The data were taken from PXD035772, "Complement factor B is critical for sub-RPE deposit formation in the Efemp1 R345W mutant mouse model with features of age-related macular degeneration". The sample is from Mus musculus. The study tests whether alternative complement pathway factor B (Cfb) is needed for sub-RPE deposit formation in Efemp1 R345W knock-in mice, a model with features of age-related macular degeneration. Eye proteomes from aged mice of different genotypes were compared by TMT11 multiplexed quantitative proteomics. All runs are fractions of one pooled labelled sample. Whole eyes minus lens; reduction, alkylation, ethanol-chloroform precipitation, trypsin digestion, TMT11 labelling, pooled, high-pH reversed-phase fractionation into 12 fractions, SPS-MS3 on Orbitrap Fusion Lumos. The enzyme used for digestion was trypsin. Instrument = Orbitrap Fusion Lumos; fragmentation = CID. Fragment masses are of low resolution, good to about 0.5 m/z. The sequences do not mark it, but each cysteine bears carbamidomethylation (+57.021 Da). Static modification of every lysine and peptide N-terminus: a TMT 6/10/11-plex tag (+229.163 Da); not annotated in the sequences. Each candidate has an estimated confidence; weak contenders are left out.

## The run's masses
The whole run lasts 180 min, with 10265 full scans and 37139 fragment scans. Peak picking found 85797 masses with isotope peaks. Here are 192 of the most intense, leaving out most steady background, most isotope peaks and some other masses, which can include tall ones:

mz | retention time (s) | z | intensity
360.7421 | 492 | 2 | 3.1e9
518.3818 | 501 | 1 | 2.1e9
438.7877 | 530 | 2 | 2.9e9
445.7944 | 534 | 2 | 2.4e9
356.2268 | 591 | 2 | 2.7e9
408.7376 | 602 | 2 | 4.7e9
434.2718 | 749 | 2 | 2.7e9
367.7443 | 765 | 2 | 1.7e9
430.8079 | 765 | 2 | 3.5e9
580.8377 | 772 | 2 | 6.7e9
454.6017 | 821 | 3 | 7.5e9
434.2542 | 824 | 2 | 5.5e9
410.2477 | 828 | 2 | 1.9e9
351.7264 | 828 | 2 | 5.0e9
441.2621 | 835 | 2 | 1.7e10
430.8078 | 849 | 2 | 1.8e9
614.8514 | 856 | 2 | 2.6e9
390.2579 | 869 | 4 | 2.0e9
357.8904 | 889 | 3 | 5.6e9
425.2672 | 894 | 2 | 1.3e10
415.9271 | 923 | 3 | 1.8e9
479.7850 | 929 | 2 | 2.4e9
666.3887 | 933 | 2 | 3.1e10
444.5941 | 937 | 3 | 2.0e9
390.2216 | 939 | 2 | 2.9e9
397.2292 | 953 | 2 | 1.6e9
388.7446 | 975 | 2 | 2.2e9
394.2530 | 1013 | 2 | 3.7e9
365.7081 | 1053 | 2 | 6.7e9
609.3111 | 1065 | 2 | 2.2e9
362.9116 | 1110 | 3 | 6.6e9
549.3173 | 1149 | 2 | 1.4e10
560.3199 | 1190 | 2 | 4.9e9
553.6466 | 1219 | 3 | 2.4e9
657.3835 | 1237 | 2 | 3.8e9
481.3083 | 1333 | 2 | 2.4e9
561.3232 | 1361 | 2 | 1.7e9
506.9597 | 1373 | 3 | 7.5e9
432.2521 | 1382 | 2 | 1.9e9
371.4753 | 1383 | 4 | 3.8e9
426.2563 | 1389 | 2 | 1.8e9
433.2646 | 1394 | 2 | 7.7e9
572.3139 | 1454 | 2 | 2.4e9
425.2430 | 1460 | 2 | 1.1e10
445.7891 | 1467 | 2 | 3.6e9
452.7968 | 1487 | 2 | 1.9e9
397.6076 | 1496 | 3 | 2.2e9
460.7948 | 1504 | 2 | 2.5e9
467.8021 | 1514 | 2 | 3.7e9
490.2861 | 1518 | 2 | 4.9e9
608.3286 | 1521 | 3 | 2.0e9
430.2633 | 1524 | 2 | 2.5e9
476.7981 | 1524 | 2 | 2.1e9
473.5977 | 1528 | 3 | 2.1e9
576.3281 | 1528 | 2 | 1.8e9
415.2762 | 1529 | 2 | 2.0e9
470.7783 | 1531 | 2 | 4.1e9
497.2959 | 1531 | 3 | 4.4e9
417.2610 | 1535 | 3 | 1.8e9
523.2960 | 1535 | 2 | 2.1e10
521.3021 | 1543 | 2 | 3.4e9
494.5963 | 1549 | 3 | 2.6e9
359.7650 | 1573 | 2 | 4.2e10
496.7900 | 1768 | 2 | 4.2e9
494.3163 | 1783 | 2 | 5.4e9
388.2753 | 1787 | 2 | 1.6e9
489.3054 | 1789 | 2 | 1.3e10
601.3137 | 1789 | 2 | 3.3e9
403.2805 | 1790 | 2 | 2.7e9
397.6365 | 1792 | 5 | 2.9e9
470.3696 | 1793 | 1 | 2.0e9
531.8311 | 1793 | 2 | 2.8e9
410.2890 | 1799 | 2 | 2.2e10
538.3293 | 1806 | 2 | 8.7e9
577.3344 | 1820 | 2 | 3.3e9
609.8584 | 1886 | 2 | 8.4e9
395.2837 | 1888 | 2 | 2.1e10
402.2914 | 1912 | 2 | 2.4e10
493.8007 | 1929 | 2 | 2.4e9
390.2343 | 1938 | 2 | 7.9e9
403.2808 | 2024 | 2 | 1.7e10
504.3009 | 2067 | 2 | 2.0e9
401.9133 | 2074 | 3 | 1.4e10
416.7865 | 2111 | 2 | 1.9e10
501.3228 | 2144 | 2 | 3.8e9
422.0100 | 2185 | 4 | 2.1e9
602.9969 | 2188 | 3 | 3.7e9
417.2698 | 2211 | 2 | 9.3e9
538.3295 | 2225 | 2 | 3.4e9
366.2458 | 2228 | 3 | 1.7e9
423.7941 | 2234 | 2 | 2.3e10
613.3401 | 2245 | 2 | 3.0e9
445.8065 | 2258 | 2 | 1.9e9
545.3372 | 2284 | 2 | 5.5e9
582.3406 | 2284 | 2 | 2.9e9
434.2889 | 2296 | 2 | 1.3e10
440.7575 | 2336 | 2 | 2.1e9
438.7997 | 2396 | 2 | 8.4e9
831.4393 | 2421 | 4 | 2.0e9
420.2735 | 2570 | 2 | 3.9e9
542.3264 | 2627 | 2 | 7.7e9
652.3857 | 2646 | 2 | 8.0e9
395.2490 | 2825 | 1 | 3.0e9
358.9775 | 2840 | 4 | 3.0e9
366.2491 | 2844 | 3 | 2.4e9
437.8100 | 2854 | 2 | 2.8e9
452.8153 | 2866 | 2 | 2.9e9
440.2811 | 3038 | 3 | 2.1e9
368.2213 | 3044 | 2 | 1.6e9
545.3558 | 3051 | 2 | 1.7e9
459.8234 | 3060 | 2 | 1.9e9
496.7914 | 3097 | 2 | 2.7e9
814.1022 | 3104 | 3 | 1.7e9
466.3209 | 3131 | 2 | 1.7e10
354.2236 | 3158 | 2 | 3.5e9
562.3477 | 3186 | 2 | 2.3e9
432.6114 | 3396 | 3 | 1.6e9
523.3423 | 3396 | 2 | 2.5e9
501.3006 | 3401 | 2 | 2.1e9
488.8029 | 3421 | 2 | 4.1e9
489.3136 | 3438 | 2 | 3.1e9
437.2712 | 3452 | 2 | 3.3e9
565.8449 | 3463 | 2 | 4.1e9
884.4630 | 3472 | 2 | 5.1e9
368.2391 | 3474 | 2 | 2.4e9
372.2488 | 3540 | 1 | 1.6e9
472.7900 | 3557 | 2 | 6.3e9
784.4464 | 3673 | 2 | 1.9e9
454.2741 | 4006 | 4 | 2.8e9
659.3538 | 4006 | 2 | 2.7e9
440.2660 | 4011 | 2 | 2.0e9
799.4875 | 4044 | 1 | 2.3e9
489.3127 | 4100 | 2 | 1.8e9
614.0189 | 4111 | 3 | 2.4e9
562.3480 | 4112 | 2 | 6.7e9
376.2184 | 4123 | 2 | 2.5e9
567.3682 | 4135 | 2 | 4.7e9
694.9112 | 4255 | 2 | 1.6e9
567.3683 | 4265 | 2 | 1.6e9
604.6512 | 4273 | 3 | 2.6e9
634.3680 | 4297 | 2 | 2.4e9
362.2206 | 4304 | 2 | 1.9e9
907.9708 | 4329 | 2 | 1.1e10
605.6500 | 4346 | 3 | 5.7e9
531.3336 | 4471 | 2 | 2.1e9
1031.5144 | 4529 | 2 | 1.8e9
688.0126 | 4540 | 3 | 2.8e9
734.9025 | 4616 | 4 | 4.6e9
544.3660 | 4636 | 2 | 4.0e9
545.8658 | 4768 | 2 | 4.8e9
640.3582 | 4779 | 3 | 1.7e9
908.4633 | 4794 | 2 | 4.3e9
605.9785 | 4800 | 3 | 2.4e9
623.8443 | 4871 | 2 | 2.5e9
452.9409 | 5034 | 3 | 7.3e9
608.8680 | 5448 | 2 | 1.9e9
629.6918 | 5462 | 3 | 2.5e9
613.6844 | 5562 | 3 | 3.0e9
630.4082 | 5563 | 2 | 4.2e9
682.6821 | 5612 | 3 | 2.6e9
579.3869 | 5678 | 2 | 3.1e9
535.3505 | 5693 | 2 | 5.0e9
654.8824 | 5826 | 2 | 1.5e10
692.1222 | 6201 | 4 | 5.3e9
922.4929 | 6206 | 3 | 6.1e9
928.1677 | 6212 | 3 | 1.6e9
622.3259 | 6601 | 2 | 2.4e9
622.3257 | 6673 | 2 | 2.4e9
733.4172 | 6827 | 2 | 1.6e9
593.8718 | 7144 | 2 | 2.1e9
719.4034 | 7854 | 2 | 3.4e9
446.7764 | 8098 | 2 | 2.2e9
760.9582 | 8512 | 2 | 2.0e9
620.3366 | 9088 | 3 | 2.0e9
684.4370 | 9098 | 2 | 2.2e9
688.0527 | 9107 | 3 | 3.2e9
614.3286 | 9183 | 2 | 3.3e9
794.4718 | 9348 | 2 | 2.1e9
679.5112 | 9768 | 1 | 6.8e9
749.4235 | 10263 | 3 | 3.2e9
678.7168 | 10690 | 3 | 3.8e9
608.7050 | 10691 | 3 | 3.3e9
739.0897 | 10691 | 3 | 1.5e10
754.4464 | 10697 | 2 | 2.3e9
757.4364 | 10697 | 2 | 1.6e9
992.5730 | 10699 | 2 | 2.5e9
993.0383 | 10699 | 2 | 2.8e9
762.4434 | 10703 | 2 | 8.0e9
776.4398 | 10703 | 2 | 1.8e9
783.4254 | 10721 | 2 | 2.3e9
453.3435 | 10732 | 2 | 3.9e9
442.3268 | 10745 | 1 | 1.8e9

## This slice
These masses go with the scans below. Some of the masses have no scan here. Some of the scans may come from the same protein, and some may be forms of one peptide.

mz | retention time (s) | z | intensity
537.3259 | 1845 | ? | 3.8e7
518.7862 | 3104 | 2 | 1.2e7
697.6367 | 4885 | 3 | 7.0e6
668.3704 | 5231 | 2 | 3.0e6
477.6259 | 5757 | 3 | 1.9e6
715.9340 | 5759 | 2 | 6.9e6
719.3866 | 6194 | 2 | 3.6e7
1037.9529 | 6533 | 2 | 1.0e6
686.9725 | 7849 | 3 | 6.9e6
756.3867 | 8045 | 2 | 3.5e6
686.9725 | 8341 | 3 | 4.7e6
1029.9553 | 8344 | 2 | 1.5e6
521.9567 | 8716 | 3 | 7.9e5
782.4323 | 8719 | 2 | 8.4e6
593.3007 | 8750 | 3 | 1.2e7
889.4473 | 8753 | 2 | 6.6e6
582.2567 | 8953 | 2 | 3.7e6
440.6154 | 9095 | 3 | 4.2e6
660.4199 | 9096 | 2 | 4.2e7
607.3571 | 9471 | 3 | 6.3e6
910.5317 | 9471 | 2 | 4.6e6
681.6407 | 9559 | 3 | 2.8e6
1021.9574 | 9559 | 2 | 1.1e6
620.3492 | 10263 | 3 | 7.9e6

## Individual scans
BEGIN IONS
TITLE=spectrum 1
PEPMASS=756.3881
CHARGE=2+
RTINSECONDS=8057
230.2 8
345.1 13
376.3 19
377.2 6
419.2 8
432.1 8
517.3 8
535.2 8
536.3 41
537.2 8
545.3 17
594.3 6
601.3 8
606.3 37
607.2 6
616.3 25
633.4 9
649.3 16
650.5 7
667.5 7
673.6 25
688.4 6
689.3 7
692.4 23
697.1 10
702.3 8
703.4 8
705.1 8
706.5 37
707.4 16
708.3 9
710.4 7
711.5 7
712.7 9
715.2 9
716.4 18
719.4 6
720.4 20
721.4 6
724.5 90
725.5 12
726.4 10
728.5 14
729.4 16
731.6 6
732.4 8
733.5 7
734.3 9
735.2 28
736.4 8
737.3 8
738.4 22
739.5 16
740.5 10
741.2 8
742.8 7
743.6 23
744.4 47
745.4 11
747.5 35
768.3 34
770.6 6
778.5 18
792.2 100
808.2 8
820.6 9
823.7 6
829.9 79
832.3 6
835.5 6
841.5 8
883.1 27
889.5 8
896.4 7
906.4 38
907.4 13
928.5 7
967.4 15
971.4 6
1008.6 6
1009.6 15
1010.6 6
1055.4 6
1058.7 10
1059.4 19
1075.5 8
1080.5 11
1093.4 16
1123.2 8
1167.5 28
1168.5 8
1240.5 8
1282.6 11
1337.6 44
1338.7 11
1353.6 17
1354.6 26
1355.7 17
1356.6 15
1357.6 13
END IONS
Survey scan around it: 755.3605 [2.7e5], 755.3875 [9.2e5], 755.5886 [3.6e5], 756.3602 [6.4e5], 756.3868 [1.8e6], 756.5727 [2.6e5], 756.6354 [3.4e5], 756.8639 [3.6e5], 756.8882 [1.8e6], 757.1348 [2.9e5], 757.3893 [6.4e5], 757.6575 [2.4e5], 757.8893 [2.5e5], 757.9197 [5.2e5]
Fragment matches: 768.3 [y6], 896.4 [y7], 967.4 [y8], 1080.5 [y9], 1167.5 [y10], 345.1 [b1], 432.1 [b2], 545.3 [b3], 616.3 [b4], 744.4 [b5], 841.5 [b6], 928.5 [b7], 1075.5 [b8], 1337.6 [b10], 419.2 [y3-H2O], 517.3 [a3], 716.4 [a5], 747.5 [p-H2O++], 745.4 [b5 13C], 1168.5 [y10 13C], 1338.7 [b10 13C]
Candidates:
- DSLAQPSFFDR - confident, 99%

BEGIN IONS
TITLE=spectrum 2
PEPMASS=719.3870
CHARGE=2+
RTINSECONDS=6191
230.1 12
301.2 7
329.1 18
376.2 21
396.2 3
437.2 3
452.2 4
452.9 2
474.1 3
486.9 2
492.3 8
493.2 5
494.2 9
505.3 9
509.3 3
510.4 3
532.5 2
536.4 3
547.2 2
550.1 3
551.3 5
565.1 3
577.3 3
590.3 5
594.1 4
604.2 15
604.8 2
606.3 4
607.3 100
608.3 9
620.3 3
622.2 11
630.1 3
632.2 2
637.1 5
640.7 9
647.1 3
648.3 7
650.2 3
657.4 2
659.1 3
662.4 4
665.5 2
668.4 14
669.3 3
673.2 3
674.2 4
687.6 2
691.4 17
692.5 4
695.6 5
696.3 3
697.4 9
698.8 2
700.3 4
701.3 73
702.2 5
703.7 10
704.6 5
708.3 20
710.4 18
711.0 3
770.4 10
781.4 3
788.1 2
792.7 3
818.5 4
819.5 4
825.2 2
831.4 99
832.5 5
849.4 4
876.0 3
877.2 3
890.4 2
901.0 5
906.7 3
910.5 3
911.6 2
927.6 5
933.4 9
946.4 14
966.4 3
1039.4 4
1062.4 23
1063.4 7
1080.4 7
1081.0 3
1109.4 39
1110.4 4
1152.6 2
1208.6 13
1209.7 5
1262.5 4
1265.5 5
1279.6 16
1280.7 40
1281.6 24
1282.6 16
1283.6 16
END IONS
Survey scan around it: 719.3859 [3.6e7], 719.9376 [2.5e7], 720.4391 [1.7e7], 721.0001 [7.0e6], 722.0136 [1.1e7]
Fragment matches: 376.2 [y1], 505.3 [y2], 668.4 [y3], 831.4 [y4], 946.4 [y5], 1109.4 [y6], 329.1 [b1], 492.3 [b2], 607.3 [b3], 770.4 [b4], 933.4 [b5], 1062.4 [b6], 301.2 [a1], 710.4 [p-H2O++], 608.3 [b3 13C], 669.3 [y3 13C], 832.5 [y4 13C], 1063.4 [b6 13C], 1110.4 [y6 13C]
Candidates:
- VYDYYEK - confident, 99%

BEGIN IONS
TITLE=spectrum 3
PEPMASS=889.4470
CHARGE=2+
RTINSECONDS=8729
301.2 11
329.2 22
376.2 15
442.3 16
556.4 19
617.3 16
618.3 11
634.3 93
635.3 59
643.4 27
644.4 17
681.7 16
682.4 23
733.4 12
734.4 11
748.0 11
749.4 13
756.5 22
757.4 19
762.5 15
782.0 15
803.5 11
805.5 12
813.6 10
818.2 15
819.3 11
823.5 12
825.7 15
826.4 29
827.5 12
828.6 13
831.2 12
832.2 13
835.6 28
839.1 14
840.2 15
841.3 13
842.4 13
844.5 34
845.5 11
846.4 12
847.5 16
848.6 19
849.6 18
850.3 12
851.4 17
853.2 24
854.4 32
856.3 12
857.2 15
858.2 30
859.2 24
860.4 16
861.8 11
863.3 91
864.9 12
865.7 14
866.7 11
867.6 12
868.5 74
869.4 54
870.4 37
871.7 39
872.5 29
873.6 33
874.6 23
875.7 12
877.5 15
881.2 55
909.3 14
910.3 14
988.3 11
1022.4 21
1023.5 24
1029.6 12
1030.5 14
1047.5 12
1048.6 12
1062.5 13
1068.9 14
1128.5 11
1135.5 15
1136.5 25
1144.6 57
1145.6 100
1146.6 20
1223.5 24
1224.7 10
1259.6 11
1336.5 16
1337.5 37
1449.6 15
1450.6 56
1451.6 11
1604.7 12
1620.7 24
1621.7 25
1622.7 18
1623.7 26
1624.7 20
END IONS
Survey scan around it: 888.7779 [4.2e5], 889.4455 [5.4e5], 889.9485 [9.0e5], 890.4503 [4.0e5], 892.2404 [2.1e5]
Fragment matches: 634.3 [y5], 749.4 [y6], 909.3 [y7], 1022.4 [y8], 1135.5 [y9], 1336.5 [y11], 1449.6 [y12], 329.2 [b1], 442.3 [b2], 556.4 [b3], 643.4 [b4], 756.5 [b5], 1029.6 [b7], 1144.6 [b8], 617.3 [y5-NH3], 301.2 [a1]
Candidates:
- VLNSLLCDNGQCR - confident, 99%

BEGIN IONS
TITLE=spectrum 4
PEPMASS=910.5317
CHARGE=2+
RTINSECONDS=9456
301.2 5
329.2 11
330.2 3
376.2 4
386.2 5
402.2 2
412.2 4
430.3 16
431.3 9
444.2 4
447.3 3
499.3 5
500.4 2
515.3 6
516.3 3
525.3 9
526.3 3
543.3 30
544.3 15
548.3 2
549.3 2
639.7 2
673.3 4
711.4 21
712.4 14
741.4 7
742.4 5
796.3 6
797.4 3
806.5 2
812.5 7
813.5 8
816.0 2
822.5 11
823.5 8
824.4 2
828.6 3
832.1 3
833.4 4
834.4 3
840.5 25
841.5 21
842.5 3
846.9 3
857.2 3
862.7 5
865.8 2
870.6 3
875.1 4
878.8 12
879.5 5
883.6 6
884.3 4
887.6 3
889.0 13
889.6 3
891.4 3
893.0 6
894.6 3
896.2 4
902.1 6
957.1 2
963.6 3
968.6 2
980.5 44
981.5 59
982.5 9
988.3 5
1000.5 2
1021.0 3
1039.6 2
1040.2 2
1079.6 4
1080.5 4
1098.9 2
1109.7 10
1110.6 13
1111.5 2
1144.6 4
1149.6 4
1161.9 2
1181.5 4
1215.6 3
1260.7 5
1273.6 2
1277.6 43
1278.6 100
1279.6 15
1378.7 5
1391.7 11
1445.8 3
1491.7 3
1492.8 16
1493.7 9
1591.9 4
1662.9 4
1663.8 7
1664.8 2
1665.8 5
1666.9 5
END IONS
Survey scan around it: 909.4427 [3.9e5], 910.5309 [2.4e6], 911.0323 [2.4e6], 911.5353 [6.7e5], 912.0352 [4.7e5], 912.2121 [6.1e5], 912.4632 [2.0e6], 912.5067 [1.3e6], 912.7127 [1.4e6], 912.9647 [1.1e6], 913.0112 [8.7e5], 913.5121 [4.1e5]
Fragment matches: 376.2 [y1], 447.3 [y2], 548.3 [y3], 711.4 [y4], 883.6 [y6], 980.5 [y7], 1079.6 [y8], 1277.6 [y10], 329.2 [b1], 430.3 [b2], 543.3 [b3], 741.4 [b5], 840.5 [b6], 1109.7 [b9], 1260.7 [y10-NH3], 412.2 [b2-H2O], 525.3 [b3-H2O], 822.5 [b6-H2O], 301.2 [a1], 402.2 [a2], 515.3 [a3], 812.5 [a6], 526.3 [b3-H2O 13C]
Candidates:
- VTLPTVPGDYTAK - confident, 99%

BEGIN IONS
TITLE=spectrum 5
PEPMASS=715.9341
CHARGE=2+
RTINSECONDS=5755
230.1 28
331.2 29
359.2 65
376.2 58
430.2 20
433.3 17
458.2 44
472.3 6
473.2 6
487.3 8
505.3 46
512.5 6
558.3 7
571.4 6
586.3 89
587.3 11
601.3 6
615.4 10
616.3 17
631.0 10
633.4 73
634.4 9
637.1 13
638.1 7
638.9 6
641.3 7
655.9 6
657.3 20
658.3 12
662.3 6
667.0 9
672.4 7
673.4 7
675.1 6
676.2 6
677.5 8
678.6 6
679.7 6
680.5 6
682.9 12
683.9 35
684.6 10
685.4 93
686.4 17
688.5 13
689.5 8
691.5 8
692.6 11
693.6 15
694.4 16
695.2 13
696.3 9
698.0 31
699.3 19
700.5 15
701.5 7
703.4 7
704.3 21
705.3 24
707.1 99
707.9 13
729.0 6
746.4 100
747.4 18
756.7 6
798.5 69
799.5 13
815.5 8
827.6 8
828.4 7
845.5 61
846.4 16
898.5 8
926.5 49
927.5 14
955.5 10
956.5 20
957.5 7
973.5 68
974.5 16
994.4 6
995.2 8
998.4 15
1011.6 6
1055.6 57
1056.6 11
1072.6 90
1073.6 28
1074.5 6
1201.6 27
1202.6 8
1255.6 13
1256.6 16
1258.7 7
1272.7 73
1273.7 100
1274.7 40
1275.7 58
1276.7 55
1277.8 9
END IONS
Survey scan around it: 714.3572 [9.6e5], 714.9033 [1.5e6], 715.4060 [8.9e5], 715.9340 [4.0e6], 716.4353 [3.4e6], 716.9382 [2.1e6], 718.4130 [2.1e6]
Fragment matches: 376.2 [y1], 505.3 [y2], 633.4 [y3], 746.4 [y4], 845.5 [y5], 973.5 [y6], 1072.6 [y7], 359.2 [b1], 458.2 [b2], 586.3 [b3], 685.4 [b4], 798.5 [b5], 926.5 [b6], 1055.6 [b7], 615.4 [y3-H2O], 616.3 [y3-NH3], 956.5 [y6-NH3], 331.2 [a1], 430.2 [a2], 558.3 [a3], 898.5 [a6], 487.3 [y6++ or y2-H2O], 707.1 [p-H2O++], 587.3 [b3 13C], 634.4 [y3 13C], 686.4 [b4 13C], 747.4 [y4 13C], 799.5 [b5 13C], 846.4 [y5 13C], 927.5 [b6 13C], 957.5 [y6-NH3 13C], 974.5 [y6 13C], 1056.6 [b7 13C], 1073.6 [y7 13C]
Candidates:
- EVQVLQEK - confident, 99%

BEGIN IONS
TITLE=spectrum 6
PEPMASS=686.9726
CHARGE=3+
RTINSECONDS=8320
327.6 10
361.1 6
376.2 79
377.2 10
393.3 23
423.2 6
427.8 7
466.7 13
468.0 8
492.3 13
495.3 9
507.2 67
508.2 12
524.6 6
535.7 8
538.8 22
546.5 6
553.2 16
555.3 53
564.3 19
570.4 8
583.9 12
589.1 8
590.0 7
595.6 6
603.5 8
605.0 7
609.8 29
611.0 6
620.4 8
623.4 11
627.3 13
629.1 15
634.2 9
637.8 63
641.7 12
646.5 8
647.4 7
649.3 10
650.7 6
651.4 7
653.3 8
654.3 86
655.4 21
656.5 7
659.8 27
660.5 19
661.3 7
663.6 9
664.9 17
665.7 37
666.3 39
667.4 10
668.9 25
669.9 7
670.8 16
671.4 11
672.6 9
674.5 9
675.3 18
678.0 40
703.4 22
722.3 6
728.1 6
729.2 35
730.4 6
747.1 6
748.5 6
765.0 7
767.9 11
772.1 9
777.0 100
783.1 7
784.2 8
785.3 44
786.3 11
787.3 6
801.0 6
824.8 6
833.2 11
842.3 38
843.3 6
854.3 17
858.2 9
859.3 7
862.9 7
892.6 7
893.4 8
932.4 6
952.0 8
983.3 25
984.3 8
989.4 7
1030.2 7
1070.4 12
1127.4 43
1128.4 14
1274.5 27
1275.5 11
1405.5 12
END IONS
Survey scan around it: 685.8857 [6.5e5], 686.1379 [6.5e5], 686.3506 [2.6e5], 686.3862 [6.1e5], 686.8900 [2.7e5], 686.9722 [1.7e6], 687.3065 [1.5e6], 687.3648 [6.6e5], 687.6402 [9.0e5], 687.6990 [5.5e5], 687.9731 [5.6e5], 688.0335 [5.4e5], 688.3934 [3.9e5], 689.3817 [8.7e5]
Fragment matches: 376.2 [y1], 507.2 [y2], 654.3 [y3], 327.6 [y3++], 785.3 [y4], 393.3 [y4++], 932.4 [y5], 466.7 [y5++], 989.4 [y6], 495.3 [y6++], 538.8 [y7++], 603.5 [y8++], 634.2 [b3], 854.3 [b5], 983.3 [b6], 492.3 [b6++], 1070.4 [b7], 535.7 [b7++], 1127.4 [b8], 564.3 [b8++], 1274.5 [b9], 637.8 [b9++], 1405.5 [b10], 703.4 [b10++], 777.0 [b11++], 842.3 [b12++], 555.3 [b8-H2O++], 767.9 [b11-H2O++], 377.2 [y1 13C], 508.2 [y2 13C], 655.4 [y3 13C], 786.3 [y4 13C], 984.3 [b6 13C], 1128.4 [b8 13C], 1275.5 [b9 13C]
Candidates:
- CDEGYESGFMM[Oxidation]MK - confident, 98%

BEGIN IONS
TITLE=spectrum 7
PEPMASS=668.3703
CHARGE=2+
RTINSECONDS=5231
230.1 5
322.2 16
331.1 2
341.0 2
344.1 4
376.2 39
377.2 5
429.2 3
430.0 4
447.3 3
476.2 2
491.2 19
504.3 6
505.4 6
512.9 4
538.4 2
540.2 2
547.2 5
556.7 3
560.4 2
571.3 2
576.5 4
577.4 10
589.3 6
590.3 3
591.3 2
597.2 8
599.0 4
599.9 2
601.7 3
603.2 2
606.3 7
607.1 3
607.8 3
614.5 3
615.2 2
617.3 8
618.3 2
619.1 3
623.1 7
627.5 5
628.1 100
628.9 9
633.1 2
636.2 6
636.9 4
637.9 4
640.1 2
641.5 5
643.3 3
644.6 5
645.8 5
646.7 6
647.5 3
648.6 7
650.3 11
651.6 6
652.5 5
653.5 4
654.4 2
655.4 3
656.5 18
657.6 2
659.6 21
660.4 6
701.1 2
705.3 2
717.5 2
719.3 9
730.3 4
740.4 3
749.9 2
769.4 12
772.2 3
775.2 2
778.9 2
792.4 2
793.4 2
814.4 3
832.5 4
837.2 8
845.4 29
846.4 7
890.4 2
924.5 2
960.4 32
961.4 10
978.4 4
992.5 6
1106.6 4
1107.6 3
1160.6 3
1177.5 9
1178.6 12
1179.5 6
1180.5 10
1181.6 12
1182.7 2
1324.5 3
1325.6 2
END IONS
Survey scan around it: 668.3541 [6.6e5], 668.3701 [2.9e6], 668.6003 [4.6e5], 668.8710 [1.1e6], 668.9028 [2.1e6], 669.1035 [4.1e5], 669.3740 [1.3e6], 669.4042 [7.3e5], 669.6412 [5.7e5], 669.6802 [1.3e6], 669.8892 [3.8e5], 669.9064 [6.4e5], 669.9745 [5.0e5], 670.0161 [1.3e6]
Fragment matches: 376.2 [y1], 491.2 [y2], 606.3 [y3], 719.3 [y4], 832.5 [y5], 992.5 [y6], 344.1 [b1], 504.3 [b2], 617.3 [b3], 730.3 [b4], 845.4 [b5], 960.4 [b6], 814.4 [y5-H2O], 476.2 [a2], 659.6 [p-H2O++], 377.2 [y1 13C], 607.1 [y3 13C], 618.3 [b3 13C], 846.4 [b5 13C], 961.4 [b6 13C]
Candidates:
- NCILDDK - confident, 99%

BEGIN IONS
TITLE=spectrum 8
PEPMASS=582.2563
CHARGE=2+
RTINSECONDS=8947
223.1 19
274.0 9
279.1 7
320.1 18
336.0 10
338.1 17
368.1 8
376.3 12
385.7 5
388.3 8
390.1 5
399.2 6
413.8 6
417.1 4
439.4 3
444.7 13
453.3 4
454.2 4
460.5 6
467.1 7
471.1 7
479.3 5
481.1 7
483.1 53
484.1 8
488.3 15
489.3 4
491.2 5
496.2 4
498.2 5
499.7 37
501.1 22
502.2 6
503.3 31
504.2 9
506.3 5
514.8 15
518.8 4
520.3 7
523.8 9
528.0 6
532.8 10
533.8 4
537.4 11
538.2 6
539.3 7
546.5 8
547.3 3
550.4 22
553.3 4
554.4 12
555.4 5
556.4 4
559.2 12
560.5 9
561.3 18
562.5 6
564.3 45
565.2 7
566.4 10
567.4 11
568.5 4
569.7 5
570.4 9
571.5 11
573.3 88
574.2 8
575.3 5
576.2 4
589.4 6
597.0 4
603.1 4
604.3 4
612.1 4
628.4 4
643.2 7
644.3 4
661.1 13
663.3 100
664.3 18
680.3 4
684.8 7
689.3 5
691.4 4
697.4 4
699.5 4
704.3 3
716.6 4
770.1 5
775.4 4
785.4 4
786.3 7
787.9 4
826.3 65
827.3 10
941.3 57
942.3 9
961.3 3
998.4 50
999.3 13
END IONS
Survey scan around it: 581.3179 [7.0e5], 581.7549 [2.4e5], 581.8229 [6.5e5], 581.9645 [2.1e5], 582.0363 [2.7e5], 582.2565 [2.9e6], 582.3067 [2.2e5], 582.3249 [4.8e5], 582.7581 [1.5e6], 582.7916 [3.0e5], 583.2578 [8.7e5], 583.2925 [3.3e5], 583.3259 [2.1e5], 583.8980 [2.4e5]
Fragment matches: 223.1 [y2], 338.1 [y3], 501.1 [y4], 661.1 [y5], 390.1 [b1], 503.3 [b2], 663.3 [b3], 826.3 [b4], 941.3 [b5], 998.4 [b6], 320.1 [y3-H2O], 643.2 [y5-H2O], 573.3 [p-H2O++], 502.2 [y4 13C], 504.2 [b2 13C], 644.3 [y5-H2O 13C], 664.3 [b3 13C], 827.3 [b4 13C], 942.3 [b5 13C], 999.3 [b6 13C]
Candidates:
- CLCYDGF - confident, 99%

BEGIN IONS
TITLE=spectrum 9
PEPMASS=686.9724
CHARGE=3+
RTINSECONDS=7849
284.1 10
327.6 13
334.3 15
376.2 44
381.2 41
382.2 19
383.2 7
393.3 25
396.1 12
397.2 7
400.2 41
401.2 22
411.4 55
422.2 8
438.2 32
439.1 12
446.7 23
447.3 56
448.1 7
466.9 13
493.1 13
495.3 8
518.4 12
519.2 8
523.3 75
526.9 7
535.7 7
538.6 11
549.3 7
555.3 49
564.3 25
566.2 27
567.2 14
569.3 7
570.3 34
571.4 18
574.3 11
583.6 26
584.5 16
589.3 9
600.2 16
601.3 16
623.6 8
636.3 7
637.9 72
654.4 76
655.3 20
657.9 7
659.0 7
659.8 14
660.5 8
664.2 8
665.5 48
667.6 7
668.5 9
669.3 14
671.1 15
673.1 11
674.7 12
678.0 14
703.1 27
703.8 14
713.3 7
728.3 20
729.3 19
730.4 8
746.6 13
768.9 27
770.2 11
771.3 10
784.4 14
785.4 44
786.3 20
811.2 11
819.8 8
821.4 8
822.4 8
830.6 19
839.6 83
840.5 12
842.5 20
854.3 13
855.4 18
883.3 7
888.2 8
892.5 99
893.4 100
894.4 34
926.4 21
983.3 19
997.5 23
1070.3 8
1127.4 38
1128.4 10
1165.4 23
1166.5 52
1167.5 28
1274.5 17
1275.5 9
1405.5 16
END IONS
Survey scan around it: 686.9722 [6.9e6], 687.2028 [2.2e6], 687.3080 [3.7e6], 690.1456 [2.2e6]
Same precursor as scan 6, but 8 min earlier. A modification may sit on another residue here, which would move the fragments between the two sites. The peaks in common include scan 6's b10++, b12++, y1, y3, y4, y4++, y5++ and y6++.
Fragment matches: 376.2 [y1], 523.3 [y2], 654.4 [y3], 785.4 [y4], 393.3 [y4++], 466.9 [y5++], 495.3 [y6++], 713.3 [y10++], 854.3 [b5], 983.3 [b6], 1070.3 [b7], 535.7 [b7++], 1127.4 [b8], 564.3 [b8++], 1274.5 [b9], 637.9 [b9++], 1405.5 [b10], 703.8 [b10++], 842.5 [b12++], 636.3 [y3-H2O], 526.9 [b7-H2O++], 555.3 [b8-H2O++], 768.9 [b11++ or y11-H2O++], 655.3 [y3 13C], 786.3 [y4 13C], 1128.4 [b8 13C], 1275.5 [b9 13C]
Candidates:
- CDEGYESGFMMM[Oxidation]K - confident, 99%

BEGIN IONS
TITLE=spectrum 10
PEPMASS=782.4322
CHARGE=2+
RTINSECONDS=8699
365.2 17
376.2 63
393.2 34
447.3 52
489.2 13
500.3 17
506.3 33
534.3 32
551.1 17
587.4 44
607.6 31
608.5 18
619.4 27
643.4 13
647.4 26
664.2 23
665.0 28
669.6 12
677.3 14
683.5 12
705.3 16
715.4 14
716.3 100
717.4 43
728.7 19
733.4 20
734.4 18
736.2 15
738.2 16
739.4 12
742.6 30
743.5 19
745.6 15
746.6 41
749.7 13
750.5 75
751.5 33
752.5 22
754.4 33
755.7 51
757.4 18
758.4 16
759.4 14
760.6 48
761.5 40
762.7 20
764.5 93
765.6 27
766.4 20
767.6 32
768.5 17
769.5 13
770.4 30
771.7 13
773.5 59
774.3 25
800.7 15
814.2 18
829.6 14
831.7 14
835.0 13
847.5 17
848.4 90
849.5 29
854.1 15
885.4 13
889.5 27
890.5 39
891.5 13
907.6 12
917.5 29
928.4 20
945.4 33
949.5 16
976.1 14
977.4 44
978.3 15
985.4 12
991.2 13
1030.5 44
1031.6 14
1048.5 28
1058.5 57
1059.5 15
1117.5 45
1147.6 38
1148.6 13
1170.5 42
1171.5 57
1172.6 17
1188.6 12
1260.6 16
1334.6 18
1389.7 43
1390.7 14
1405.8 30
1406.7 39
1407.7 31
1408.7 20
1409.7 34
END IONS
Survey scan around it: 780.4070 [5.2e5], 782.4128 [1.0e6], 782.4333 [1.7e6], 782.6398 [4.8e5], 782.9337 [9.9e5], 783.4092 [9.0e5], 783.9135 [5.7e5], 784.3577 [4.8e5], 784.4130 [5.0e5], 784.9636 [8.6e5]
Fragment matches: 587.4 [y5], 716.3 [y6], 945.4 [y8], 1058.5 [y9], 1171.5 [y10], 393.2 [b1], 506.3 [b2], 619.4 [b3], 733.4 [b4], 848.4 [b5], 977.4 [b6], 1048.5 [b7], 1147.6 [b8], 1260.6 [b9], 1389.7 [b10], 928.4 [y8-NH3], 715.4 [b4-H2O], 1030.5 [b7-H2O], 365.2 [a1], 773.5 [p-H2O++], 717.4 [y6 13C], 849.5 [b5 13C], 978.3 [b6 13C], 1031.6 [b7-H2O 13C], 1059.5 [y9 13C], 1148.6 [b8 13C], 1172.6 [y10 13C], 1390.7 [b10 13C]
Candidates:
- YILNDEAVLER - confident, 99%

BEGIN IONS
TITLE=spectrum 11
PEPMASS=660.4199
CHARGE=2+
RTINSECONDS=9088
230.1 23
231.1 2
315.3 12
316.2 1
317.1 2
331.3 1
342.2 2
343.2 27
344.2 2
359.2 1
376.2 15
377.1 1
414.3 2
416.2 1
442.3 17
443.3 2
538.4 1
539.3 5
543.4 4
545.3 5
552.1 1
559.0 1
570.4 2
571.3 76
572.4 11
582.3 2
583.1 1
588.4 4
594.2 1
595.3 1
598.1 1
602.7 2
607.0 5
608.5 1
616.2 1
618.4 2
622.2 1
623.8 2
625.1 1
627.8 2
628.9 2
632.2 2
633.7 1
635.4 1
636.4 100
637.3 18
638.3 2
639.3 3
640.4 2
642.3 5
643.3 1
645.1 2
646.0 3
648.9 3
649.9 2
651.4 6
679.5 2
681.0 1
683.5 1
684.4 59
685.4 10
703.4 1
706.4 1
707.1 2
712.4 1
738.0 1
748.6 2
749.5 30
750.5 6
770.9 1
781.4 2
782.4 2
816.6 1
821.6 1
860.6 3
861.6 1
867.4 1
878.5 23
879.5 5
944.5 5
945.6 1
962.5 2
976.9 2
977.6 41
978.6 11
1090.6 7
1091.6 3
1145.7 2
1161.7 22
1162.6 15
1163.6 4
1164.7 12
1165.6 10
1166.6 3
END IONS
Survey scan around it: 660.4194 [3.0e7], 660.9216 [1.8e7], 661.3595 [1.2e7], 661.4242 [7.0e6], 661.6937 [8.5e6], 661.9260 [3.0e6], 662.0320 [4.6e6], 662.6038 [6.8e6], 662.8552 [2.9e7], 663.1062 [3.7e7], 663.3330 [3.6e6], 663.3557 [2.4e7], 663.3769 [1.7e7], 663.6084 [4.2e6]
Fragment matches: 376.2 [y1], 539.3 [y2], 636.4 [y3], 749.5 [y4], 878.5 [y5], 977.6 [y6], 343.2 [b1], 442.3 [b2], 571.3 [b3], 684.4 [b4], 781.4 [b5], 944.5 [b6], 860.6 [y5-H2O], 315.3 [a1], 414.3 [a2], 543.4 [a3], 651.4 [p-H2O++], 377.1 [y1 13C], 443.3 [b2 13C], 572.4 [b3 13C], 637.3 [y3 13C], 685.4 [b4 13C], 750.5 [y4 13C], 861.6 [y5-H2O 13C], 879.5 [y5 13C], 945.6 [b6 13C], 978.6 [y6 13C]
Candidates:
- IVEIPYK - confident, 99%

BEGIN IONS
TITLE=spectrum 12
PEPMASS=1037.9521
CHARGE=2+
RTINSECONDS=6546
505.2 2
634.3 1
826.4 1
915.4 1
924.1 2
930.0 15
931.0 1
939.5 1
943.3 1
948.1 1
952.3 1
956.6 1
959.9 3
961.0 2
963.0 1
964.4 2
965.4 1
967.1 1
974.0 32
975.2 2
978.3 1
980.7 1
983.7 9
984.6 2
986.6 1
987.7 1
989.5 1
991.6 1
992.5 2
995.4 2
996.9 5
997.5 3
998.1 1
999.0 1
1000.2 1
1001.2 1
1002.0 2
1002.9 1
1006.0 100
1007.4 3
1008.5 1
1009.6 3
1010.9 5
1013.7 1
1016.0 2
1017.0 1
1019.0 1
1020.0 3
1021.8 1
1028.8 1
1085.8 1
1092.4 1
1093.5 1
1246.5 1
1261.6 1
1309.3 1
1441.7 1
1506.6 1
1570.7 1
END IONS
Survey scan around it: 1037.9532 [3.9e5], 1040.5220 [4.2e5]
Fragment matches: 505.2 [b2], 983.7 [b6], 984.6 [b6 13C]
Candidates:
- CDEGYESGFM[Oxidation]M[Oxidation]MK - unlikely, 35%
- CDEGYESGFM[Oxidation]MM[Oxidation]K - unlikely, 25%
- CDEGYESGFMM[Oxidation]M[Oxidation]K - unlikely, 25%
The doubt is over which residue is modified.

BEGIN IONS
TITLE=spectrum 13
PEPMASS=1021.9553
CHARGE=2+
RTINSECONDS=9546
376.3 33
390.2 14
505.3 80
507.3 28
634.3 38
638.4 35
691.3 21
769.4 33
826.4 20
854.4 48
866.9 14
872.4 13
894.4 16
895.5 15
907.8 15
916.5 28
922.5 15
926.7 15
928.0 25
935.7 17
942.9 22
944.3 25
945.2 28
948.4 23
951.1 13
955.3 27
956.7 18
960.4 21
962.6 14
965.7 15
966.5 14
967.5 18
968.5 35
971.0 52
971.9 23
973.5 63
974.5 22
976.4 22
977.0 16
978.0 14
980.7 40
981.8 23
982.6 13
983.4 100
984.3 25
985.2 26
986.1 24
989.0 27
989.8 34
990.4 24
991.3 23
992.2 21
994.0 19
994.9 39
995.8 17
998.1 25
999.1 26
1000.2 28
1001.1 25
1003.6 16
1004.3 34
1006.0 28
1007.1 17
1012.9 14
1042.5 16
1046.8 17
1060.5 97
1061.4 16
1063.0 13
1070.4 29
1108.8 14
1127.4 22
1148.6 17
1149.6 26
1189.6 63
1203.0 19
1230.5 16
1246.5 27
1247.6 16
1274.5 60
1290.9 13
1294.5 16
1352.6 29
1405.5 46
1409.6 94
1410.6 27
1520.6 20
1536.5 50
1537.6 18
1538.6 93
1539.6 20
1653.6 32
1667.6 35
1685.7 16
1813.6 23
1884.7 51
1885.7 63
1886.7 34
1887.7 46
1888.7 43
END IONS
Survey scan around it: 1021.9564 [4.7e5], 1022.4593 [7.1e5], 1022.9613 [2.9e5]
Relative to scan 9, this peptide measures about 16.00 Da lighter. Recurring here: that scan's b5, b6, b7, b8, b9, b10 and y1. Moved by the same mass: that scan's y2 to 507.3, y3 to 638.4, y4 to 769.4.
Fragment matches: 376.3 [y1], 507.3 [y2], 638.4 [y3], 769.4 [y4], 916.5 [y5], 973.5 [y6], 1060.5 [y7], 1189.6 [y8], 1352.6 [y9], 1409.6 [y10], 1538.6 [y11], 1653.6 [y12], 390.2 [b1], 505.3 [b2], 634.3 [b3], 691.3 [b4], 854.4 [b5], 983.4 [b6], 1070.4 [b7], 1127.4 [b8], 1274.5 [b9], 1405.5 [b10], 1536.5 [b11], 1667.6 [b12], 1520.6 [y11-H2O], 826.4 [a5], 1246.5 [a9], 1042.5 [y7-H2O or a7], 1012.9 [p-H2O++], 974.5 [y6 13C], 984.3 [b6 13C], 1061.4 [y7 13C], 1410.6 [y10 13C], 1537.6 [b11 13C], 1539.6 [y11 13C]
Candidates:
- CDEGYESGFMMMK - confident, 99%

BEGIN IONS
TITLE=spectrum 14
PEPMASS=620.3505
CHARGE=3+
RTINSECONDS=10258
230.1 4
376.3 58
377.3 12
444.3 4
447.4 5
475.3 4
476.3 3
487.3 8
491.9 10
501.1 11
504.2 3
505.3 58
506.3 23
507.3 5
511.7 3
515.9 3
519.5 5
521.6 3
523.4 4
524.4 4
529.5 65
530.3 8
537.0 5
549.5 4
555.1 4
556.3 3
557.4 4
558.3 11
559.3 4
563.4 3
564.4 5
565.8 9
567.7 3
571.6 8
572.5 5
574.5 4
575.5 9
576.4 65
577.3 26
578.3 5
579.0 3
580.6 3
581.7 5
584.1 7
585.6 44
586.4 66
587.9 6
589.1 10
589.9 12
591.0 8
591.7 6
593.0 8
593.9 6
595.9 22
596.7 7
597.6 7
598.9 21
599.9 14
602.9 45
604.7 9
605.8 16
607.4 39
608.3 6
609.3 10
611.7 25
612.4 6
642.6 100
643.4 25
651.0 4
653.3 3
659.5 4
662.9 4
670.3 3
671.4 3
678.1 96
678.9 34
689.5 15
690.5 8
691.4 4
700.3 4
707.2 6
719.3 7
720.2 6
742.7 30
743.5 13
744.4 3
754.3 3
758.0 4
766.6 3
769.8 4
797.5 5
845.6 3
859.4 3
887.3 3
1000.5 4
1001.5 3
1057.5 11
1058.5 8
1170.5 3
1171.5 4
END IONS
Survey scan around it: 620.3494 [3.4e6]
Fragment matches: 376.3 [y1], 505.3 [y2], 576.4 [y3], 689.5 [y4], 719.3 [b4], 887.3 [b6], 1000.5 [b7], 1057.5 [b8], 529.5 [b8++], 1170.5 [b9], 585.6 [b9++], 642.6 [b10++], 678.1 [b11++], 742.7 [b12++], 558.3 [y3-H2O], 491.9 [b7-H2O++], 501.1 [b7++ or b2-H2O], 377.3 [y1 13C], 506.3 [y2 13C], 577.3 [y3 13C], 690.5 [y4 13C], 1058.5 [b8 13C]
Candidates:
- ECAEPALGLLAEK - confident, 99%

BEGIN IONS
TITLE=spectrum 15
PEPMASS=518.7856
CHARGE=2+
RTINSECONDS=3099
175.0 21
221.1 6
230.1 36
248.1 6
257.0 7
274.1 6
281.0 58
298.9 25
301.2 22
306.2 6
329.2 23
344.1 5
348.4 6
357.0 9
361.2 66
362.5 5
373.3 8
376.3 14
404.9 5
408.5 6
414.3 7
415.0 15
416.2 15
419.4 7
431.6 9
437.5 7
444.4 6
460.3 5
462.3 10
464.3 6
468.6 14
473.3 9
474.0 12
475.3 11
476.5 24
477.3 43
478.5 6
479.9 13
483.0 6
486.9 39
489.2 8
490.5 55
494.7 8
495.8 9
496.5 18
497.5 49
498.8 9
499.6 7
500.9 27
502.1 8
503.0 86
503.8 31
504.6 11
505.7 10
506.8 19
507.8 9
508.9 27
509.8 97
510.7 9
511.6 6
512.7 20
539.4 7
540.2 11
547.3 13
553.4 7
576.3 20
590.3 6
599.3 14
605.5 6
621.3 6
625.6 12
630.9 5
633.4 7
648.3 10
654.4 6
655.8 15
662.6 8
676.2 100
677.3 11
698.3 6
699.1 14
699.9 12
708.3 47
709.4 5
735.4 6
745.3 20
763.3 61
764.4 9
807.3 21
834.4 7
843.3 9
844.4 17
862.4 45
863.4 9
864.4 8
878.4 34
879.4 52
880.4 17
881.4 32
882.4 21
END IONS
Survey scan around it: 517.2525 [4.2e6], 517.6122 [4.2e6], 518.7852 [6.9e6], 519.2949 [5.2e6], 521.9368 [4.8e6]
Fragment matches: 175.0 [y1], 274.1 [y2], 361.2 [y3], 490.5 [y4], 621.3 [y5], 708.3 [y6], 329.2 [b1], 416.2 [b2], 547.3 [b3], 676.2 [b4], 763.3 [b5], 862.4 [b6], 344.1 [y3-NH3], 473.3 [y4-NH3], 745.3 [b5-H2O], 844.4 [b6-H2O], 301.2 [a1], 735.4 [a5], 509.8 [p-H2O++], 677.3 [b4 13C], 709.4 [y6 13C], 764.4 [b5 13C], 863.4 [b6 13C]
Candidates:
- VSMESVR - confident, 99%

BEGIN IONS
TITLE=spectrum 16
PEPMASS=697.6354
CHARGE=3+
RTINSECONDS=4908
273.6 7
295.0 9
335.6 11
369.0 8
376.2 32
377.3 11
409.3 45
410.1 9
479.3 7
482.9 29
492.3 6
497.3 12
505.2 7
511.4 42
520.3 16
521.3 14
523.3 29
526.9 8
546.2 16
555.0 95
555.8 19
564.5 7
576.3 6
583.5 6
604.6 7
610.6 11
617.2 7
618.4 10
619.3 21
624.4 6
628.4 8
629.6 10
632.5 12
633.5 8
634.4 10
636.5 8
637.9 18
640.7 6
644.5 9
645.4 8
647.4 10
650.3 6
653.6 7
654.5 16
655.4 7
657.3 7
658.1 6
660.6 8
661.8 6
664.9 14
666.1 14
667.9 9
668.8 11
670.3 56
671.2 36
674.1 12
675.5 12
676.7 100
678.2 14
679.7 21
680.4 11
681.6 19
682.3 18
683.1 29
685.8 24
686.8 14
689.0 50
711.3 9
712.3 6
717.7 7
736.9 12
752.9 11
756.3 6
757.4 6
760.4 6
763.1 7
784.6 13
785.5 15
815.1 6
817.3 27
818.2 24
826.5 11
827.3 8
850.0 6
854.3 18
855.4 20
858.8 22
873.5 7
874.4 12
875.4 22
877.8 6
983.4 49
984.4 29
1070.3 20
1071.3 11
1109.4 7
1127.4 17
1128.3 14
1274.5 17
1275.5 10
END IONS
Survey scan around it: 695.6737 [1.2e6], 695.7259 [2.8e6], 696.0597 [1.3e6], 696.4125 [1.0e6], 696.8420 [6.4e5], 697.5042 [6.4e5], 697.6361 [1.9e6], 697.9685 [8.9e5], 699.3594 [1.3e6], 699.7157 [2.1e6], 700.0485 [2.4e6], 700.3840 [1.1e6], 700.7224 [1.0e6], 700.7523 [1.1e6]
Fragment matches: 376.2 [y1], 670.3 [y3], 335.6 [y3++], 817.3 [y4], 409.3 [y4++], 482.9 [y5++], 511.4 [y6++], 555.0 [y7++], 619.3 [y8++], 505.2 [b2], 854.3 [b5], 983.4 [b6], 492.3 [b6++], 1070.3 [b7], 1127.4 [b8], 1274.5 [b9], 637.9 [b9++], 711.3 [b10++], 858.8 [b12++], 1109.4 [b8-H2O], 377.3 [y1 13C], 984.4 [b6 13C], 1071.3 [b7 13C], 1128.3 [b8 13C], 1275.5 [b9 13C]
Candidates:
- CDEGYESGFM[Oxidation]MM[Dioxidation]K - possible, 50%
- CDEGYESGFM[Oxidation]M[Dioxidation]MK - unlikely, 20%
- CDEGYESGFMM[Dioxidation]M[Oxidation]K - unlikely, 20%
The doubt is over which residue is modified.

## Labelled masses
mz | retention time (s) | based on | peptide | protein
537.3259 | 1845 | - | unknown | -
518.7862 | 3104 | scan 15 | VSMESVR | A2m
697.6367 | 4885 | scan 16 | CDEGYESGFM[Oxidation]MM[Dioxidation]K (site uncertain) | Fbn1
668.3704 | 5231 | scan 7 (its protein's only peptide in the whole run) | NCILDDK | Vps13a (rests on one peptide)
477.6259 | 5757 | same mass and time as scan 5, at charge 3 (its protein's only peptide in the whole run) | EVQVLQEK | Cdc42bpg (rests on one peptide)
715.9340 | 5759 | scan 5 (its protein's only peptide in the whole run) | EVQVLQEK | Cdc42bpg (rests on one peptide)
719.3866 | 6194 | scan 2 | VYDYYEK | A2m
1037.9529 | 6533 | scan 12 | CDEGYESGFM[Oxidation]M[Oxidation]MK (site uncertain) | Fbn1
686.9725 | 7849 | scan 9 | CDEGYESGFMMM[Oxidation]K | Fbn1
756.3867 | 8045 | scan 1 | DSLAQPSFFDR | Col6a2
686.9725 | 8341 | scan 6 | CDEGYESGFMM[Oxidation]MK | Fbn1
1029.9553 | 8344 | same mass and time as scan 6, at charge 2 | CDEGYESGFMM[Oxidation]MK | Fbn1
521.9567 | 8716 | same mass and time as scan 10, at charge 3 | YILNDEAVLER | A2m
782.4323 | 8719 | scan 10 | YILNDEAVLER | A2m
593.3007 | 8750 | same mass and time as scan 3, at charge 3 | VLNSLLCDNGQCR | Fbn1
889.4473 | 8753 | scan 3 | VLNSLLCDNGQCR | Fbn1
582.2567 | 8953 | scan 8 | CLCYDGF | Fbn1 (or a close relative)
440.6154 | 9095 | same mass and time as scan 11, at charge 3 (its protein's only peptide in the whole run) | IVEIPYK | Scca2 (rests on one peptide)
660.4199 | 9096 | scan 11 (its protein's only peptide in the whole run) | IVEIPYK | Scca2 (rests on one peptide)
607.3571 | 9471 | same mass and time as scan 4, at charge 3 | VTLPTVPGDYTAK | A2m
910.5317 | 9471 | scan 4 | VTLPTVPGDYTAK | A2m
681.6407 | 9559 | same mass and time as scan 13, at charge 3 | CDEGYESGFMMMK | Fbn1
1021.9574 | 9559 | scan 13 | CDEGYESGFMMMK | Fbn1
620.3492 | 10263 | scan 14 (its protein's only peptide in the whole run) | ECAEPALGLLAEK | Asic2 (rests on one peptide)

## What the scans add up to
- Scans 2, 4, 10 and 15: 4 peptides of Alpha-2-macroglobulin-P (A2m, Q6GQT1). These scans cover residues 69-75, 486-496, 1303-1315 and 1449-1455 of its 1474 residues.
- Scans 3, 6, 8, 9, 12, 13 and 16: 3 peptides of Fibrillin-1 (Fbn1, Q61554). These scans cover residues 772-784, 1099-1111 and 1265-1271 of its 2873 residues. 1 of the peptides could also come from a close relative.